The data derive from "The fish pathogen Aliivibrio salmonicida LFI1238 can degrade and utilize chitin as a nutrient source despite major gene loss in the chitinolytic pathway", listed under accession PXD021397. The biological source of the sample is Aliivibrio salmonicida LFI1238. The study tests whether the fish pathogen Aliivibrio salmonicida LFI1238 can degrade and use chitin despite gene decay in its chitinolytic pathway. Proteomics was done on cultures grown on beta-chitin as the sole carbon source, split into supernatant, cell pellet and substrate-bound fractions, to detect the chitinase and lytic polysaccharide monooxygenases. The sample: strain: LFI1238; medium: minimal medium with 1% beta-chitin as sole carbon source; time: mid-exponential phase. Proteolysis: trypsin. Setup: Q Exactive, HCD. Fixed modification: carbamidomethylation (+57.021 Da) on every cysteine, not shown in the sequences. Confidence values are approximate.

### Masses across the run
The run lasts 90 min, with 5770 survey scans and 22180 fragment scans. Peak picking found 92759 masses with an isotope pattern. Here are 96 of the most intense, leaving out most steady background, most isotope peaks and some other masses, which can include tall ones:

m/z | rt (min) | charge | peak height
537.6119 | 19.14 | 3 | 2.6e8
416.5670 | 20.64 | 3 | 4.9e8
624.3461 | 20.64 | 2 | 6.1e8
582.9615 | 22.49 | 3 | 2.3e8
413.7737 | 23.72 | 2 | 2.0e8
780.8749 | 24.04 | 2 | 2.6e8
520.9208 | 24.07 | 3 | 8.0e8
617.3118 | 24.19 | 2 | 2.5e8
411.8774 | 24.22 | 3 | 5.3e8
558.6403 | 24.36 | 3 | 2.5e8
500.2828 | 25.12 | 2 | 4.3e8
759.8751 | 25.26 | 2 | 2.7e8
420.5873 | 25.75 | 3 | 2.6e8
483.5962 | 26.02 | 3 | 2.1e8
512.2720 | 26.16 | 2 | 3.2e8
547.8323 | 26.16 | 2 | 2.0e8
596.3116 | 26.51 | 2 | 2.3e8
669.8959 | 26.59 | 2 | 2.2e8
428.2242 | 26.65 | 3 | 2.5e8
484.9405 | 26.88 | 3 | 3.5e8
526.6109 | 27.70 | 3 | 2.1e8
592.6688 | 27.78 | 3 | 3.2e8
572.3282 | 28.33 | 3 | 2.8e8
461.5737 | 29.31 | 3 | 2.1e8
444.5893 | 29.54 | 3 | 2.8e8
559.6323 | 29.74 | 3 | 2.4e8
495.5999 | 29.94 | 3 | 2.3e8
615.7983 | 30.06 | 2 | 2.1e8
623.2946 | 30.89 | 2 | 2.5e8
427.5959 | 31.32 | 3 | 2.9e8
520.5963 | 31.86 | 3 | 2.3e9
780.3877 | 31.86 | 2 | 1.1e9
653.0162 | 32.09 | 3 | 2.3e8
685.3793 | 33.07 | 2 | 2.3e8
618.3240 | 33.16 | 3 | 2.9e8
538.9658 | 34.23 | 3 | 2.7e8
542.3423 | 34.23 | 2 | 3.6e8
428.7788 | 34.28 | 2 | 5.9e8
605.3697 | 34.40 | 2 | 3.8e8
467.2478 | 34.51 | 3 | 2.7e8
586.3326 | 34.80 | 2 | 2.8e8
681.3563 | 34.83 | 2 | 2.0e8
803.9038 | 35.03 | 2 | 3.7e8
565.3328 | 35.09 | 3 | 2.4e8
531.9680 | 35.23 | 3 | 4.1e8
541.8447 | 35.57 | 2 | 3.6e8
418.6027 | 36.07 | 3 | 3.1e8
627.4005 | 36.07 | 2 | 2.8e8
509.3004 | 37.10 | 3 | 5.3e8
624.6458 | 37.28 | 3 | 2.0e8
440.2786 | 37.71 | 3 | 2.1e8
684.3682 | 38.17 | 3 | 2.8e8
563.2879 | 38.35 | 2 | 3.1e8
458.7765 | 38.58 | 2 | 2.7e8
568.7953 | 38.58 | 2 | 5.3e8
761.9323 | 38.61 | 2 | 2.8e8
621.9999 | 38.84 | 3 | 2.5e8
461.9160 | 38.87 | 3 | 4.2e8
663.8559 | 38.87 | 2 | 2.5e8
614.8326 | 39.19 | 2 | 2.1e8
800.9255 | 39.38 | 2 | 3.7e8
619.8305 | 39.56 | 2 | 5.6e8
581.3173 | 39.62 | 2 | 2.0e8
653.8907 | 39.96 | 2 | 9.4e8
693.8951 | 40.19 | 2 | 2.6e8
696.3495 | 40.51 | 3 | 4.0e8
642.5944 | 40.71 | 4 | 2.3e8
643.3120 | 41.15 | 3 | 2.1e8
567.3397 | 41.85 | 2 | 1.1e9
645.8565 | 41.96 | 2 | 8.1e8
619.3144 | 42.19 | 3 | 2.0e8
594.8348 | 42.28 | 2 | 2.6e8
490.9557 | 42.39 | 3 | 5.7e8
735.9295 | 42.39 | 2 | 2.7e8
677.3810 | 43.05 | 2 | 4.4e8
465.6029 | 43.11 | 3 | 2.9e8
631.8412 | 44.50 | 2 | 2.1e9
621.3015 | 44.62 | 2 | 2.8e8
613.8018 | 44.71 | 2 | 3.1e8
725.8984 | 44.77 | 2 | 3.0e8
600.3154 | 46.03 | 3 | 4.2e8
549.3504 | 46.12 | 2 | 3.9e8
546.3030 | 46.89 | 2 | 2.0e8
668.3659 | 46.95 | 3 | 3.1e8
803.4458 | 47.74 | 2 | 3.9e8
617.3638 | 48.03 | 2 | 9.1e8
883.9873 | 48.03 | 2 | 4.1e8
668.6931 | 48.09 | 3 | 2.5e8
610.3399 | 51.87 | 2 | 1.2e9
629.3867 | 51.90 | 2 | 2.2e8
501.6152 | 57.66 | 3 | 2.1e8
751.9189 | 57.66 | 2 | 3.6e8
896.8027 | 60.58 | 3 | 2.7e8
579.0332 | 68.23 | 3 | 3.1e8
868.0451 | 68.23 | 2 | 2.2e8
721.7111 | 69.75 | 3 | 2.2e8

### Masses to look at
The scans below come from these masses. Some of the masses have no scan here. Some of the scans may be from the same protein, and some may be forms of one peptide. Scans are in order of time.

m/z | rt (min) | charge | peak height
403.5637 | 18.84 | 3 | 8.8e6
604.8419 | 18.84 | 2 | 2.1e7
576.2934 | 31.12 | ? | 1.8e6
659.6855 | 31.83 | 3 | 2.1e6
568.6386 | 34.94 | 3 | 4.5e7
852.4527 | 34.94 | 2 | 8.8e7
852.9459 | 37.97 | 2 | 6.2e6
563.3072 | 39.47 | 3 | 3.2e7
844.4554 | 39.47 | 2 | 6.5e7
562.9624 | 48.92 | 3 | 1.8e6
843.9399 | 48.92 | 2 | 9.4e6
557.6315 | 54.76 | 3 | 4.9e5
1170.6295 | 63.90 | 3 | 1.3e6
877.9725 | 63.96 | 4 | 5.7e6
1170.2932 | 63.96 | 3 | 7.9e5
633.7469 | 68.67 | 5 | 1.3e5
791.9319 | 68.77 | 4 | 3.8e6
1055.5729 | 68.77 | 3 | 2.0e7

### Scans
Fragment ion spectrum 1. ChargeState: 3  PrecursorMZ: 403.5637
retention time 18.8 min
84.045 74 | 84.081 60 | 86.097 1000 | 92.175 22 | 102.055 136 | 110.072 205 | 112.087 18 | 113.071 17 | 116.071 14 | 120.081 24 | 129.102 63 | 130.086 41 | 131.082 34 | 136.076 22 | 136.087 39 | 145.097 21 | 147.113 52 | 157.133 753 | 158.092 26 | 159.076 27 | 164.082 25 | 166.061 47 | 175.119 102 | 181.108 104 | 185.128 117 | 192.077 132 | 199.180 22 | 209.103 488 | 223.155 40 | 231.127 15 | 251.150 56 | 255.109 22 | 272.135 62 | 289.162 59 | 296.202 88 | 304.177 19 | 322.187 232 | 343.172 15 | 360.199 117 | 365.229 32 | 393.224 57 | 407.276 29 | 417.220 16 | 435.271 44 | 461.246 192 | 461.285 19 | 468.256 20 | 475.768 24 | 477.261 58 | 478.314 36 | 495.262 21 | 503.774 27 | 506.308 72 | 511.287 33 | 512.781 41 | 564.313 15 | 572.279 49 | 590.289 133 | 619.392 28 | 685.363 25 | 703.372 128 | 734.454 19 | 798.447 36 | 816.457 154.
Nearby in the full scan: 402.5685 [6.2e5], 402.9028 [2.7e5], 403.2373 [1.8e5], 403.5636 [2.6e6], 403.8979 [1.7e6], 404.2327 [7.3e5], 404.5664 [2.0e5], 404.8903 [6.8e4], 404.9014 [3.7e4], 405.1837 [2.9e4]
Matched peaks: 175.119 = y1 +R | 289.162 = y2 +N | 360.199 = y3 +A | 461.246 = y4 +T | 231.127 = y4^2 | 590.289 = y5 +E | 703.372 = y6 +I | 816.457 = y7 +L | 477.261 = y8^2 +H | 512.781 = y9^2 +A | 185.128 = b2 +AI | 393.224 = b4 +AH | 506.308 = b5 +L | 619.392 = b6 +I | 158.092 = y1-NH3 | 272.135 = y2-NH3 | 343.172 = y3-NH3 | 572.279 = y5-H2O | 685.363 = y6-H2O | 798.447 = y7-H2O | 468.256 = y8-H2O^2 | 503.774 = y9-H2O^2 | 157.133 = a2 | 365.229 = a4 | 478.314 = a5 | 181.108 = internal-AH-CO | 209.103 = internal-AH | 223.155 = internal-HL-CO | 251.150 = internal-HL | 322.187 = internal-IAH | 435.271 = internal-IAHL | 84.045 = E-H2O immonium | 86.097 = L/I immonium | 102.055 = E immonium | 110.072 = H immonium | 112.087 = R-NH3 immonium
Ranking: {"AIAHLIETANR": "very high"}
Source protein: Exported protein (VSAL_I2192, B6EIK7)

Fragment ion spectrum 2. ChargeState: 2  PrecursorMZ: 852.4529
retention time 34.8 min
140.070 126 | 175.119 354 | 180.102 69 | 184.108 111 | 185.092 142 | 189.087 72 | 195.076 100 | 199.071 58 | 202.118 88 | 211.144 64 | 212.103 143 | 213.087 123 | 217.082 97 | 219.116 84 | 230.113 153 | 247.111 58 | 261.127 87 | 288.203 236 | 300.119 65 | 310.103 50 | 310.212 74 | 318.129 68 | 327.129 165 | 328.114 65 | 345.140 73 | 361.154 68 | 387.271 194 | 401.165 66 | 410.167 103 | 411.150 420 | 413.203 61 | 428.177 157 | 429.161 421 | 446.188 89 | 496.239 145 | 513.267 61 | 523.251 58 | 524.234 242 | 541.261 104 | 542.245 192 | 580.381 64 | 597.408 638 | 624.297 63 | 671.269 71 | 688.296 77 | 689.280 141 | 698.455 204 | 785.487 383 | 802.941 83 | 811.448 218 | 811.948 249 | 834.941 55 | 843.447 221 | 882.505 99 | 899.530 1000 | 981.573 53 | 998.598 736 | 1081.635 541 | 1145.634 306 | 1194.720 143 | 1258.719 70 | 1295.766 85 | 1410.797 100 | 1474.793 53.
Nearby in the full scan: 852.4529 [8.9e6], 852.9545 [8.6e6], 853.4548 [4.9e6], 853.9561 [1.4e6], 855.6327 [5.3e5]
Matched peaks: 175.119 = y1 +R | 288.203 = y2 +I | 387.271 = y3 +V | 597.408 = y5 +PI | 698.455 = y6 +T | 785.487 = y7 +S | 899.530 = y8 +N | 998.598 = y9 +V | 1145.634 = y10 +M[Oxidation] | 1258.719 = y11 +L | 1474.793 = y13 +DT | 230.113 = b2 +QT | 345.140 = b3 +D | 446.188 = b4 +T | 580.381 = y5-NH3 | 882.505 = y8-NH3 | 981.573 = y9-NH3 | 1081.635 = y10-CH4SO | 1194.720 = y11-CH4SO | 1295.766 = y12-CH4SO | 1410.797 = y13-CH4SO | 212.103 = b2-H2O | 213.087 = b2-NH3 | 327.129 = b3-H2O | 328.114 = b3-NH3 | 428.177 = b4-H2O | 429.161 = b4-NH3 | 541.261 = b5-H2O | 542.245 = b5-NH3 | 688.296 = b6-H2O | 689.280 = b6-NH3 | 202.118 = a2 | 843.447 = parent-H2O^2 | 189.087 = internal-ST | 199.071 = internal-TD-H2O | 211.144 = internal-PI | 217.082 = internal-TD | 219.116 = internal-M[Oxidation]V-CO | 247.111 = internal-M[Oxidation]V | 261.127 = internal-LM[Oxidation] | 300.119 = internal-TDT-H2O | 310.212 = internal-PIV | 318.129 = internal-TDT | 361.154 = internal-M[Oxidation]VN
Ranking: {"QTDTLM[Oxidation]VNSTPIVIR": "very high"}
Source protein: Exported protein (VSAL_I2192, B6EIK7)

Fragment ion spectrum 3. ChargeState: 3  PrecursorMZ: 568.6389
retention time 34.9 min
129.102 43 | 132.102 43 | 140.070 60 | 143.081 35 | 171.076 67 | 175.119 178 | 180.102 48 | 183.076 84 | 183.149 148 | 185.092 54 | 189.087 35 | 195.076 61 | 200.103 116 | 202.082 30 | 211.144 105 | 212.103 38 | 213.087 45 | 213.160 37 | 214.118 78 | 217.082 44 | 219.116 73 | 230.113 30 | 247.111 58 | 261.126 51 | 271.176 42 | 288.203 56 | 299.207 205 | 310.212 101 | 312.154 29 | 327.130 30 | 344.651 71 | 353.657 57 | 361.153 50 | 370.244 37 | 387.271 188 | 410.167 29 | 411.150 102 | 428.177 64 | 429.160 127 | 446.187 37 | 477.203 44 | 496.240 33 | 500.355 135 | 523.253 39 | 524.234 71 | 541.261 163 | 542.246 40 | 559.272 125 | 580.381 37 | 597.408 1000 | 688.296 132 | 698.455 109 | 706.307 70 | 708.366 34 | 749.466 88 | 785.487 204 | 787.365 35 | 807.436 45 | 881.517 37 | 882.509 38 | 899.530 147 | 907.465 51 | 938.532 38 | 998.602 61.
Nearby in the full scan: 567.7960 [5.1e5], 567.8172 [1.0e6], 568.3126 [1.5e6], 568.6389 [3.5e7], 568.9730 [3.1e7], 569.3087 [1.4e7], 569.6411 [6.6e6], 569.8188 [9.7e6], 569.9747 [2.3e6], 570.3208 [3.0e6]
Same neutral mass as scan 2, at another charge and at about the same time. The peaks in common include that scan's y1, y2, y3, y5, y6, y7, y8 and y9.
Matched peaks: 175.119 = y1 +R | 288.203 = y2 +I | 387.271 = y3 +V | 500.355 = y4 +I | 597.408 = y5 +P | 299.207 = y5^2 | 698.455 = y6 +T | 785.487 = y7 +S | 899.530 = y8 +N | 998.602 = y9 +V | 230.113 = b2 +QT | 446.187 = b4 +DT | 559.272 = b5 +L | 706.307 = b6 +M[Oxidation] | 271.176 = y2-NH3 | 370.244 = y3-NH3 | 580.381 = y5-NH3 | 881.517 = y8-H2O | 882.509 = y8-NH3 | 212.103 = b2-H2O | 213.087 = b2-NH3 | 327.130 = b3-H2O | 428.177 = b4-H2O | 429.160 = b4-NH3 | 541.261 = b5-H2O | 542.246 = b5-NH3 | 688.296 = b6-H2O | 787.365 = b7-H2O | 171.076 = internal-ST-H2O | 183.149 = internal-PI-CO | 189.087 = internal-ST | 202.082 = internal-NS | 211.144 = internal-PI | 213.160 = internal-IV | 214.118 = internal-VN | 217.082 = internal-TD | 219.116 = internal-M[Oxidation]V-CO | 247.111 = internal-M[Oxidation]V | 261.126 = internal-LM[Oxidation] | 310.212 = internal-PIV | 361.153 = internal-M[Oxidation]VN | 477.203 = internal-DTLM[Oxidation]
Ranking: {"QTDTLM[Oxidation]VNSTPIVIR": "very high"}
Source protein: Exported protein (VSAL_I2192, B6EIK7)

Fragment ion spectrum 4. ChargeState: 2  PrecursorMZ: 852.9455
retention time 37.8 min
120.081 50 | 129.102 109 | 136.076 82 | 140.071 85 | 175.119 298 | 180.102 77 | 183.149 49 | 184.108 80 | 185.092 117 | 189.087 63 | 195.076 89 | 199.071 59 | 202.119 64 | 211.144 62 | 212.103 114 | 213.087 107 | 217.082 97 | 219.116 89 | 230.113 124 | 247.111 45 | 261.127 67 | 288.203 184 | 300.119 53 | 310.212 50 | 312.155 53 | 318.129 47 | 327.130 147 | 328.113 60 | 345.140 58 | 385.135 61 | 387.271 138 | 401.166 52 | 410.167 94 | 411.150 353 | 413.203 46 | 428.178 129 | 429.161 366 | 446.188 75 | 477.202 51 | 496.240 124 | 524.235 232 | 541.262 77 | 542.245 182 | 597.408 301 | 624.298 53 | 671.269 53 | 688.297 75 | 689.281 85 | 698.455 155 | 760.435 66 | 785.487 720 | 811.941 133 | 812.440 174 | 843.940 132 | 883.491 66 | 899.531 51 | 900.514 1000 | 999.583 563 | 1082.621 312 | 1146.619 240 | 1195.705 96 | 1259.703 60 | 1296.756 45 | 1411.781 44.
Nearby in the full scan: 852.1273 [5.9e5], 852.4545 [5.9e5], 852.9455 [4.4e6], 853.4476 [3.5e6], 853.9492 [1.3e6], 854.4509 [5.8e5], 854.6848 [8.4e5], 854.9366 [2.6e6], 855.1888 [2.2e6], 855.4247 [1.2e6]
Relative to scan 3, the neutral mass is about 0.98 Da heavier. Shared peaks include scan 3's b2, b4, y1, y2, y3, y5, y6 and y7. Shifted by that mass: that scan's y8 to 900.514, y9 to 999.583.
Matched peaks: 175.119 = y1 +R | 288.203 = y2 +I | 387.271 = y3 +V | 597.408 = y5 +PI | 698.455 = y6 +T | 785.487 = y7 +S | 900.514 = y8 +N[Deamidated] | 999.583 = y9 +V | 1146.619 = y10 +M[Oxidation] | 1259.703 = y11 +L | 230.113 = b2 +QT | 345.140 = b3 +D | 446.188 = b4 +T | 883.491 = y8-NH3 | 1082.621 = y10-CH4SO | 1195.705 = y11-CH4SO | 1296.756 = y12-CH4SO | 1411.781 = y13-CH4SO | 212.103 = b2-H2O | 213.087 = b2-NH3 | 327.130 = b3-H2O | 328.113 = b3-NH3 | 428.178 = b4-H2O | 429.161 = b4-NH3 | 541.262 = b5-H2O | 542.245 = b5-NH3 | 688.297 = b6-H2O | 689.281 = b6-NH3 | 202.119 = a2 | 843.940 = parent-H2O^2 | 183.149 = internal-PI-CO | 189.087 = internal-ST | 199.071 = internal-TD-H2O | 211.144 = internal-PI | 217.082 = internal-TD | 219.116 = internal-M[Oxidation]V-CO | 247.111 = internal-M[Oxidation]V | 261.127 = internal-LM[Oxidation] | 300.119 = internal-TDT-H2O | 310.212 = internal-PIV | 318.129 = internal-TDT | 401.166 = internal-N[Deamidated]STP | 477.202 = internal-DTLM[Oxidation]
Ranking: {"QTDTLM[Oxidation]VN[Deamidated]STPIVIR": "very high"}
Source protein: Exported protein (VSAL_I2192, B6EIK7)

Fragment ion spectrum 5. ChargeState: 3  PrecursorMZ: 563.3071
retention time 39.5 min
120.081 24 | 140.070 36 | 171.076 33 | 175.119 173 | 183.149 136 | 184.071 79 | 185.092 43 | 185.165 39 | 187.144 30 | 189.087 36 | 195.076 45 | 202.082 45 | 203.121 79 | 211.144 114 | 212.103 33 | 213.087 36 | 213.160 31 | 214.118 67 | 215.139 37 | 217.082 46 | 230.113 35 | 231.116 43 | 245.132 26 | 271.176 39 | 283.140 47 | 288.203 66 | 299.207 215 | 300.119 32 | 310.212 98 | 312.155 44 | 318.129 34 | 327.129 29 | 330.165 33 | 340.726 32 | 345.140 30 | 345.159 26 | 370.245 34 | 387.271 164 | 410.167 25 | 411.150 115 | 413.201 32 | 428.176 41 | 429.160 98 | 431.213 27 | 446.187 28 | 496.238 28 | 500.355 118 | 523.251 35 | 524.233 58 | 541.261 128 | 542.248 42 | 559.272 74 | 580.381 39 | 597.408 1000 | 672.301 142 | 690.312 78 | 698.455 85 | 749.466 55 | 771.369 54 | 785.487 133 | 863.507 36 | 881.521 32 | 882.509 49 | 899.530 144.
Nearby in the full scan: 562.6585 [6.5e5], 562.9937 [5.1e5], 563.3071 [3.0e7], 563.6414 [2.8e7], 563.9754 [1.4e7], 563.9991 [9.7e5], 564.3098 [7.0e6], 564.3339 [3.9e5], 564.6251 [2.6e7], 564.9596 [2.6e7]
Against scan 2, the neutral mass is about 15.99 Da lighter. The peaks in common include that scan's b4, y1, y2, y3, y5, y6, y7 and y8.
Matched peaks: 175.119 = y1 +R | 288.203 = y2 +I | 387.271 = y3 +V | 500.355 = y4 +I | 597.408 = y5 +P | 299.207 = y5^2 | 698.455 = y6 +T | 785.487 = y7 +S | 899.530 = y8 +N | 230.113 = b2 +QT | 345.140 = b3 +D | 446.187 = b4 +T | 559.272 = b5 +L | 690.312 = b6 +M | 271.176 = y2-NH3 | 370.245 = y3-NH3 | 580.381 = y5-NH3 | 340.726 = y6-H2O^2 | 881.521 = y8-H2O | 882.509 = y8-NH3 | 212.103 = b2-H2O | 213.087 = b2-NH3 | 327.129 = b3-H2O | 428.176 = b4-H2O | 429.160 = b4-NH3 | 541.261 = b5-H2O | 542.248 = b5-NH3 | 672.301 = b6-H2O | 771.369 = b7-H2O | 171.076 = internal-ST-H2O | 183.149 = internal-PI-CO | 184.071 = internal-NS-H2O | 185.165 = internal-IV-CO | 187.144 = internal-TL-CO | 189.087 = internal-ST | 202.082 = internal-NS | 203.121 = internal-MV-CO | 211.144 = internal-PI | 213.160 = internal-IV | 214.118 = internal-VN | 215.139 = internal-TL | 217.082 = internal-TD | 231.116 = internal-MV | 245.132 = internal-LM | 300.119 = internal-TDT-H2O | 310.212 = internal-PIV | 312.155 = internal-DTL-H2O | 318.129 = internal-TDT | 330.165 = internal-DTL | 345.159 = internal-MVN | 431.213 = internal-TDTL
Ranking: {"QTDTLMVNSTPIVIR": "very high"}
Source protein: Exported protein (VSAL_I2192, B6EIK7)

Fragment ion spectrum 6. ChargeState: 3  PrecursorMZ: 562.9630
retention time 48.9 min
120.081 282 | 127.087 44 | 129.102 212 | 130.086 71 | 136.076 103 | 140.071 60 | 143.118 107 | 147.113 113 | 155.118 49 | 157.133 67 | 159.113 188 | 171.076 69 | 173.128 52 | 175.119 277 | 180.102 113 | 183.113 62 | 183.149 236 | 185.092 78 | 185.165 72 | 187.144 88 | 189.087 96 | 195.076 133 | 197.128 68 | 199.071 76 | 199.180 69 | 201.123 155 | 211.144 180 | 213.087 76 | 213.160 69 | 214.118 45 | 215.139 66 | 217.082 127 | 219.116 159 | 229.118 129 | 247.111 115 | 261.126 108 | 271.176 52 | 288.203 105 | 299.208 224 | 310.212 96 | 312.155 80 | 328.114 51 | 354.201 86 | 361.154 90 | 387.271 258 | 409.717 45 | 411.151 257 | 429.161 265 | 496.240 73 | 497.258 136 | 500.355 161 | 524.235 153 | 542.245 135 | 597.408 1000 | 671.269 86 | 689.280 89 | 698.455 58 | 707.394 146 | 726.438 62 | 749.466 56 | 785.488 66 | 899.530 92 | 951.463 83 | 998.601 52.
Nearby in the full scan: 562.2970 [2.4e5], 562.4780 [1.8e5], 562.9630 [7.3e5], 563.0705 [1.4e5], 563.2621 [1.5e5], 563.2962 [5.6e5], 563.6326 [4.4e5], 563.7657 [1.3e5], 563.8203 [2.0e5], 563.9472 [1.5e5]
Relative to scan 2, the neutral mass is about 17.02 Da lighter. The peaks in common include scan 2's y1, y2, y3, y5, y6, y7, y8 and y9. Moved by the same mass: scan 2's b2 to 213.087, b3 to 328.114, b4 to 429.161.
Matched peaks: 175.119 = y1 +R | 288.203 = y2 +I | 387.271 = y3 +V | 500.355 = y4 +I | 597.408 = y5 +P | 299.208 = y5^2 | 698.455 = y6 +T | 785.488 = y7 +S | 899.530 = y8 +N | 998.601 = y9 +V | 213.087 = b2 +[Gln->pyro-Glu]-QT | 328.114 = b3 +D | 429.161 = b4 +T | 542.245 = b5 +L | 689.280 = b6 +M[Oxidation] | 271.176 = y2-NH3 | 195.076 = b2-H2O | 411.151 = b4-H2O | 524.235 = b5-H2O | 671.269 = b6-H2O | 185.092 = a2 | 171.076 = internal-ST-H2O | 183.149 = internal-PI-CO | 185.165 = internal-IV-CO | 187.144 = internal-TL-CO | 189.087 = internal-ST | 197.128 = internal-TL-H2O | 199.071 = internal-TD-H2O | 211.144 = internal-PI | 213.160 = internal-IV | 214.118 = internal-VN | 215.139 = internal-TL | 217.082 = internal-TD | 219.116 = internal-M[Oxidation]V-CO | 247.111 = internal-M[Oxidation]V | 261.126 = internal-LM[Oxidation] | 310.212 = internal-PIV | 361.154 = internal-M[Oxidation]VN
Ranking: {"[Gln->pyro-Glu]-QTDTLM[Oxidation]VNSTPIVIR": "very high"}
Source protein: Exported protein (VSAL_I2192, B6EIK7)

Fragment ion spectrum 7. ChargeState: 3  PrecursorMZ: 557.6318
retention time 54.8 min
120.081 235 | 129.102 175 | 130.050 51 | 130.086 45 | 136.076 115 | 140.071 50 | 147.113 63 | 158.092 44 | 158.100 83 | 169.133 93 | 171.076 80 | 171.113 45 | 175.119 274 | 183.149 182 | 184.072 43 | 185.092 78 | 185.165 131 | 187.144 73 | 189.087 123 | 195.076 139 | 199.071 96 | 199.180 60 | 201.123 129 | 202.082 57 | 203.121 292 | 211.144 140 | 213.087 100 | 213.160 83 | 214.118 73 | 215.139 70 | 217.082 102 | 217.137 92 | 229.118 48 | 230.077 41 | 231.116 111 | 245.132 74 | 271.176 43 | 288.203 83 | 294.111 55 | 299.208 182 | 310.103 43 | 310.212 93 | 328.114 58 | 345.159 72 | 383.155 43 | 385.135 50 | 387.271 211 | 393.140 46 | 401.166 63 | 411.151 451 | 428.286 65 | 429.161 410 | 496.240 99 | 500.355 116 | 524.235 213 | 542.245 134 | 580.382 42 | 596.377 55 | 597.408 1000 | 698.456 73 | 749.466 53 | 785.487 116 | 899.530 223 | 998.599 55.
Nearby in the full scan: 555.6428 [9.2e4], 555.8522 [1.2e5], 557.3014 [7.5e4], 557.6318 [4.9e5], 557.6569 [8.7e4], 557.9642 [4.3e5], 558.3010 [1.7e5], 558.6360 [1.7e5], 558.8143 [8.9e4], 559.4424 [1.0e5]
Against scan 6, the neutral mass is about 15.99 Da lighter. Recurring here: scan 6's y3, y4, y5, y5^2, y6, y7, y8 and y9.
Matched peaks: 175.119 = y1 +R | 288.203 = y2 +I | 387.271 = y3 +V | 500.355 = y4 +I | 597.408 = y5 +P | 299.208 = y5^2 | 698.456 = y6 +T | 785.487 = y7 +S | 899.530 = y8 +N | 998.599 = y9 +V | 213.087 = b2 +[Gln->pyro-Glu]-QT | 328.114 = b3 +D | 429.161 = b4 +T | 542.245 = b5 +L | 158.092 = y1-NH3 | 271.176 = y2-NH3 | 580.382 = y5-NH3 | 195.076 = b2-H2O | 310.103 = b3-H2O | 411.151 = b4-H2O | 524.235 = b5-H2O | 185.092 = a2 | 401.166 = a4 | 171.076 = internal-ST-H2O | 183.149 = internal-PI-CO | 184.072 = internal-NS-H2O | 185.165 = internal-IV-CO | 187.144 = internal-TL-CO | 189.087 = internal-ST | 199.071 = internal-TD-H2O | 202.082 = internal-NS | 203.121 = internal-MV-CO | 211.144 = internal-PI | 213.160 = internal-IV | 214.118 = internal-VN | 215.139 = internal-TL | 217.082 = internal-TD | 217.137 = internal-LM-CO | 231.116 = internal-MV | 245.132 = internal-LM | 310.212 = internal-PIV | 345.159 = internal-MVN
Ranking: {"[Gln->pyro-Glu]-QTDTLMVNSTPIVIR": "very high"}
Source protein: Exported protein (VSAL_I2192, B6EIK7)

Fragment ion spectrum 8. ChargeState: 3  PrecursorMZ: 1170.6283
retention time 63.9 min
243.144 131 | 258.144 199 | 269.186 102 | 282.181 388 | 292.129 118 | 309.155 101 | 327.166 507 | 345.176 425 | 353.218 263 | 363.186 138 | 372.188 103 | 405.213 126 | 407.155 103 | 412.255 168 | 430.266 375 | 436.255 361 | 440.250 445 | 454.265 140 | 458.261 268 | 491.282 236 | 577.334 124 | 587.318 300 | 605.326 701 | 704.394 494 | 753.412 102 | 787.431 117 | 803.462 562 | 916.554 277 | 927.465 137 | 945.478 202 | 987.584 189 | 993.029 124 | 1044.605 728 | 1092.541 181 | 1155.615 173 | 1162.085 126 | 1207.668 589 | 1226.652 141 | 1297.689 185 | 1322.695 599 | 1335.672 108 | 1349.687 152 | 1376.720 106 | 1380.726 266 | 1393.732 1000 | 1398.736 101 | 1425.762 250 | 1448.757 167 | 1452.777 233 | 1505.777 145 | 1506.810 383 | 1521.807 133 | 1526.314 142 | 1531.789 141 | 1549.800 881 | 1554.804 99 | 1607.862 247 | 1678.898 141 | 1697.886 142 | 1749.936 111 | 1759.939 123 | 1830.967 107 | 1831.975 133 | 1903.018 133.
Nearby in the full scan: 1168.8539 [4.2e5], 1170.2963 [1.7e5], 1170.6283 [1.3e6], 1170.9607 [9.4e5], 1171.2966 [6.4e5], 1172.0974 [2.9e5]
Matched peaks: 363.186 = y3 +ESK | 491.282 = y4 +K | 704.394 = y6 +VN | 803.462 = y7 +V | 916.554 = y8 +I | 987.584 = y9 +A | 1044.605 = y10 +G | 1207.668 = y11 +Y | 1322.695 = y12 +D | 1393.732 = y13 +A | 1506.810 = y14 +I | 1607.862 = y15 +T | 1678.898 = y16 +A | 1749.936 = y17 +A | 1526.314 = y28^2 | 345.176 = b4 | 458.261 = b5 +I | 605.326 = b6 +F | 1335.672 = b12 | 1448.757 = b13 +L | 1549.800 = b14 +T | 1759.939 = b16 +PI | 1830.967 = b17 +A | 1452.777 = b28^2 | 327.166 = b4-H2O | 440.250 = b5-H2O | 587.318 = b6-H2O | 1531.789 = b14-H2O | 993.029 = b19-H2O^2 | 430.266 = a5 | 577.334 = a6 | 1521.807 = a14 | 243.144 = internal-NK | 258.144 = internal-KE | 282.181 = internal-PIA | 292.129 = internal-YGA | 353.218 = internal-PIAA | 372.188 = internal-NKE | 405.213 = internal-SGIF | 407.155 = internal-ADYG | 454.265 = internal-PIAAT | 1831.975 = b17 13C
Ranking: {"SLSGIFPQSFRDLTPIAATIADYGAIVVNKESK picked at isotope +1": "very high"}
Source protein: Exported protein (VSAL_I2192, B6EIK7)

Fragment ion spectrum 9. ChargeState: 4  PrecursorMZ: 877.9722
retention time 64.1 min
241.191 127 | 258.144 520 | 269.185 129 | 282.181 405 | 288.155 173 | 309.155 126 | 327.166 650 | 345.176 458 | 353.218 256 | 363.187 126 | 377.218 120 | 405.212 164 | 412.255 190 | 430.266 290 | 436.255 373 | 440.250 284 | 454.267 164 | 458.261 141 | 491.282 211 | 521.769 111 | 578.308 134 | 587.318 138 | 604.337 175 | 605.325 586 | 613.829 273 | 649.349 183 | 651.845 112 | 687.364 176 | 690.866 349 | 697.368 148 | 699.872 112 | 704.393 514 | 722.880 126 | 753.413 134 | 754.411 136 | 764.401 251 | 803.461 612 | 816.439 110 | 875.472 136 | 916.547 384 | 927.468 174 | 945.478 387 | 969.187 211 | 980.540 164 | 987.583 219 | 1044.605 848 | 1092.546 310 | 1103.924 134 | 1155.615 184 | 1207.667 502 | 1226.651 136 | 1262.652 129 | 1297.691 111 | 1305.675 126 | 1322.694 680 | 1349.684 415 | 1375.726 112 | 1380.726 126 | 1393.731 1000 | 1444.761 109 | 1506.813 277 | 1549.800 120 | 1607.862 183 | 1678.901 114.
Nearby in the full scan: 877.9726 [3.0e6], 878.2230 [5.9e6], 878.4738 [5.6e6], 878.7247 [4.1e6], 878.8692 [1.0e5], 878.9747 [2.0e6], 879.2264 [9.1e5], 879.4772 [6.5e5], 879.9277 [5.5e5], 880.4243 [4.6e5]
Matched peaks: 363.187 = y3 +ESK | 491.282 = y4 +K | 704.393 = y6 +VN | 803.461 = y7 +V | 916.547 = y8 +I | 987.583 = y9 +A | 1044.605 = y10 +G | 1207.667 = y11 +Y | 604.337 = y11^2 | 1322.694 = y12 +D | 1393.731 = y13 +A | 697.368 = y13^2 | 1506.813 = y14 +I | 1607.862 = y15 +T | 1678.901 = y16 +A | 875.472 = y17^2 +A | 980.540 = y19^2 +PI | 288.155 = b3 +SLS | 345.176 = b4 +G | 458.261 = b5 +I | 605.325 = b6 +F | 1549.800 = b14 | 687.364 = y6-NH3 | 1305.675 = y12-NH3 | 1375.726 = y13-H2O | 327.166 = b4-H2O | 440.250 = b5-H2O | 587.318 = b6-H2O | 430.266 = a5 | 258.144 = internal-KE | 282.181 = internal-PIA | 353.218 = internal-PIAA | 405.212 = internal-SGIF | 454.267 = internal-PIAAT
Ranking: {"SLSGIFPQSFRDLTPIAATIADYGAIVVNKESK": "very high"}
Source protein: Exported protein (VSAL_I2192, B6EIK7)

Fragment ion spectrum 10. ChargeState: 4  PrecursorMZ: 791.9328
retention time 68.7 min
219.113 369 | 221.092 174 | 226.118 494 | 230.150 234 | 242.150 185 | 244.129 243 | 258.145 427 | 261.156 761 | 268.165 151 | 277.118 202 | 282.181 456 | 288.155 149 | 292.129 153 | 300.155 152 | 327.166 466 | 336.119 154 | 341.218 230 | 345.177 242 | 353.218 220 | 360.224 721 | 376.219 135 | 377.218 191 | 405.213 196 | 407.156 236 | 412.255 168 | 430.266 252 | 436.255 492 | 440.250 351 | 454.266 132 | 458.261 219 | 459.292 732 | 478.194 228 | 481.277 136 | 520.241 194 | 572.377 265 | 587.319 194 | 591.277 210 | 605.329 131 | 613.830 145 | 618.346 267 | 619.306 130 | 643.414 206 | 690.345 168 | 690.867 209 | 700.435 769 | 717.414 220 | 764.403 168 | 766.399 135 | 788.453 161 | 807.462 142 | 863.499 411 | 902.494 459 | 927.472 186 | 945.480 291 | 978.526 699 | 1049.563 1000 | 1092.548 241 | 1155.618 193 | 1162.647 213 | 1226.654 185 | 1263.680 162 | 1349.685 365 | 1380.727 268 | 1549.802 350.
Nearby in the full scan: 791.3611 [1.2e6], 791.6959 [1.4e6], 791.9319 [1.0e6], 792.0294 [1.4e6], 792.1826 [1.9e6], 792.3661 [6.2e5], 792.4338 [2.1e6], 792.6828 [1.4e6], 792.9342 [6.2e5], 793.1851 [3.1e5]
Relative to scan 9, the neutral mass is about 344.16 Da lighter. The peaks in common include scan 9's b3, b4, b5, b6 and b14. Moved by the same mass: that scan's y7 to 459.292 (y4 here), y8 to 572.377 (y5 here), y9 to 643.414 (y6 here), y10 to 700.435 (y7 here), y11 to 863.499 (y8 here).
Matched peaks: 261.156 = y2 +NK | 360.224 = y3 +V | 459.292 = y4 +V | 230.150 = y4^2 | 572.377 = y5 +I | 643.414 = y6 +A | 700.435 = y7 +G | 863.499 = y8 +Y | 978.526 = y9 +D | 1049.563 = y10 +A | 1162.647 = y11 +I | 288.155 = b3 +SLS | 345.177 = b4 +G | 458.261 = b5 +I | 605.329 = b6 +F | 1549.802 = b14 | 244.129 = y2-NH3 | 327.166 = b4-H2O | 440.250 = b5-H2O | 587.319 = b6-H2O | 766.399 = b14-H2O^2 | 430.266 = a5 | 221.092 = internal-YG | 226.118 = internal-PQ | 242.150 = internal-GAI | 258.145 = internal-LSG | 282.181 = internal-PIA | 292.129 = internal-YGA | 300.155 = internal-IAD | 336.119 = internal-DYG | 341.218 = internal-GAIV | 353.218 = internal-PIAA | 405.213 = internal-SGIF | 407.156 = internal-ADYG | 454.266 = internal-PIAAT
Ranking: {"SLSGIFPQSFRDLTPIAATIADYGAIVVNK": "very high"}
Source protein: Exported protein (VSAL_I2192, B6EIK7)

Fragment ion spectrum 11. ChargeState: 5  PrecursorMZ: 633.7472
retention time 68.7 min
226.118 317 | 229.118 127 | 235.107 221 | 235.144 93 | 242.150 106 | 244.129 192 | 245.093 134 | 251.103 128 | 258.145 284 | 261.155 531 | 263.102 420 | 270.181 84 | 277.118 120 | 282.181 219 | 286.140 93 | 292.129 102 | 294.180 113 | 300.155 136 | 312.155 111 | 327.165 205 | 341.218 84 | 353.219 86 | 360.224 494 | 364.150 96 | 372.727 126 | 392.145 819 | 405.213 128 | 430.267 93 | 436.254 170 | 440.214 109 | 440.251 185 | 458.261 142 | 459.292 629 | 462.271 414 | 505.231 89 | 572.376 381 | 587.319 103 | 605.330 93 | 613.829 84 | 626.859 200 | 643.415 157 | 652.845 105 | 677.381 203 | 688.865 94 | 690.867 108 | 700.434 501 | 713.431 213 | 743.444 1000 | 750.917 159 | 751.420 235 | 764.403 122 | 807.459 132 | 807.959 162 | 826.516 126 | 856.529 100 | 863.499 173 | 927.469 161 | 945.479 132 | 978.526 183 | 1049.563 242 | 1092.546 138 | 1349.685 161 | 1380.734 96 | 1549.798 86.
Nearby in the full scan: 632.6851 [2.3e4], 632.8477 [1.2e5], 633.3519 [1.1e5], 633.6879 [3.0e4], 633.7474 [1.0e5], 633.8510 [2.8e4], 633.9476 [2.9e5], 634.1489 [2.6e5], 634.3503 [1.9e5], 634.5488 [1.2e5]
The same neutral mass as scan 10, at another charge and at about the same time. Recurring here: that scan's y3, y4, y5, y6, y7, y8, y9 and y10.
Matched peaks: 261.155 = y2 +NK | 360.224 = y3 +V | 459.292 = y4 +V | 572.376 = y5 +I | 643.415 = y6 +A | 700.434 = y7 +G | 863.499 = y8 +Y | 978.526 = y9 +D | 1049.563 = y10 +A | 458.261 = b5 | 605.330 = b6 +F | 1549.798 = b14 | 244.129 = y2-NH3 | 751.420 = y15-NH3^2 | 327.165 = b4-H2O | 440.251 = b5-H2O | 587.319 = b6-H2O | 430.267 = a5 | 242.150 = internal-GAI | 258.145 = internal-LSG | 282.181 = internal-PIA | 292.129 = internal-YGA | 300.155 = internal-IAD | 341.218 = internal-GAIV | 353.219 = internal-PIAA | 405.213 = internal-SGIF
Ranking: {"SLSGIFPQSFRDLTPIAATIADYGAIVVNK": "high"}
Source protein: Exported protein (VSAL_I2192, B6EIK7)

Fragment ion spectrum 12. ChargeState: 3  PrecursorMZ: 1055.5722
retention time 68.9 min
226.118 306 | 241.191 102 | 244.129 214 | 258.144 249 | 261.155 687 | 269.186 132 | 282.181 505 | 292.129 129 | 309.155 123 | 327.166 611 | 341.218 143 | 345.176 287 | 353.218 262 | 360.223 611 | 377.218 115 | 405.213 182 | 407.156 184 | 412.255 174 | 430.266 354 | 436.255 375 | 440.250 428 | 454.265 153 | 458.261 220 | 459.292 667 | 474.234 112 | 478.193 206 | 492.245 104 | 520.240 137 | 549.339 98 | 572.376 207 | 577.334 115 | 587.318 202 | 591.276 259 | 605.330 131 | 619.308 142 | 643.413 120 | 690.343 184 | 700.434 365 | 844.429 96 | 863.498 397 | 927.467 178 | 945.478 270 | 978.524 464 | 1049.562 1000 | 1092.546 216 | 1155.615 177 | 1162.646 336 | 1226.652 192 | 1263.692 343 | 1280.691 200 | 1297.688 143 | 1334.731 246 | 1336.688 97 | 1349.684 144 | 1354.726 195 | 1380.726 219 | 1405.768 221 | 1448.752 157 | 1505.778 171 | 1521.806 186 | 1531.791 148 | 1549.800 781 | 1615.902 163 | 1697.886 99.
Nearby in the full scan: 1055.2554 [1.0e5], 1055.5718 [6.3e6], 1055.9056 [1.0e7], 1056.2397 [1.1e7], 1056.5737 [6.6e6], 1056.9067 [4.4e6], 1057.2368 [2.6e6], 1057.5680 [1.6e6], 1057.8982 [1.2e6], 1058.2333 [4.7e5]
Same neutral mass as scan 11, in a different charge state and at about the same time. The peaks in common include that scan's y3, y4, y5, y6, y7, y8, y9 and y10.
Matched peaks: 261.155 = y2 +NK | 360.223 = y3 +V | 459.292 = y4 +V | 572.376 = y5 +I | 643.413 = y6 +A | 700.434 = y7 +G | 863.498 = y8 +Y | 978.524 = y9 +D | 1049.562 = y10 +A | 1162.646 = y11 +I | 1263.692 = y12 +T | 1334.731 = y13 +A | 1405.768 = y14 +A | 1615.902 = y16 +PI | 1280.691 = y24^2 | 345.176 = b4 | 458.261 = b5 +I | 605.330 = b6 +F | 1448.752 = b13 | 1549.800 = b14 +T | 244.129 = y2-NH3 | 327.166 = b4-H2O | 440.250 = b5-H2O | 587.318 = b6-H2O | 1531.791 = b14-H2O | 430.266 = a5 | 577.334 = a6 | 1521.806 = a14 | 226.118 = internal-PQ | 258.144 = internal-LSG | 282.181 = internal-PIA | 292.129 = internal-YGA | 341.218 = internal-GAIV | 353.218 = internal-PIAA | 405.213 = internal-SGIF | 407.156 = internal-ADYG | 454.265 = internal-PIAAT
Ranking: {"SLSGIFPQSFRDLTPIAATIADYGAIVVNK": "very high"}
Source protein: Exported protein (VSAL_I2192, B6EIK7)

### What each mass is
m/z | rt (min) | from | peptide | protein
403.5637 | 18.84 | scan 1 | AIAHLIETANR | Exported protein (B6EIK7)
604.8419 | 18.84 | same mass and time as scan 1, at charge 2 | AIAHLIETANR | Exported protein (B6EIK7)
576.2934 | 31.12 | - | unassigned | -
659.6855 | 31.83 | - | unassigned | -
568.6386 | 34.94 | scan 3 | QTDTLM[Oxidation]VNSTPIVIR | Exported protein (B6EIK7)
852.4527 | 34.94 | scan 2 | QTDTLM[Oxidation]VNSTPIVIR | Exported protein (B6EIK7)
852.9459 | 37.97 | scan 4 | QTDTLM[Oxidation]VN[Deamidated]STPIVIR | Exported protein (B6EIK7)
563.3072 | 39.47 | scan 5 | QTDTLMVNSTPIVIR | Exported protein (B6EIK7)
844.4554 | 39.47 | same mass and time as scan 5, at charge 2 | QTDTLMVNSTPIVIR | Exported protein (B6EIK7)
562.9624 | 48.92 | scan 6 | [Gln->pyro-Glu]-QTDTLM[Oxidation]VNSTPIVIR | Exported protein (B6EIK7)
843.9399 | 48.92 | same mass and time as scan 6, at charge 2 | [Gln->pyro-Glu]-QTDTLM[Oxidation]VNSTPIVIR | Exported protein (B6EIK7)
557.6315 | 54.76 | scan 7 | [Gln->pyro-Glu]-QTDTLMVNSTPIVIR | Exported protein (B6EIK7)
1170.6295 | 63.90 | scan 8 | SLSGIFPQSFRDLTPIAATIADYGAIVVNKESK picked at isotope +1 | Exported protein (B6EIK7)
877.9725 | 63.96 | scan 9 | SLSGIFPQSFRDLTPIAATIADYGAIVVNKESK | Exported protein (B6EIK7)
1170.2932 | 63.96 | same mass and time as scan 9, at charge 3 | SLSGIFPQSFRDLTPIAATIADYGAIVVNKESK | Exported protein (B6EIK7)
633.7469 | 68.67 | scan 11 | SLSGIFPQSFRDLTPIAATIADYGAIVVNK | Exported protein (B6EIK7)
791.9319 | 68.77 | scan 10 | SLSGIFPQSFRDLTPIAATIADYGAIVVNK | Exported protein (B6EIK7)
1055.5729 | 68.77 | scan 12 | SLSGIFPQSFRDLTPIAATIADYGAIVVNK | Exported protein (B6EIK7)

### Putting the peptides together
- Scans 1, 2, 3, 4, 5, 6, 7, 8, 9, 10, 11 and 12: 4 peptides of Exported protein (VSAL_I2192, B6EIK7). These scans cover residues 80-138 of its 328 residues.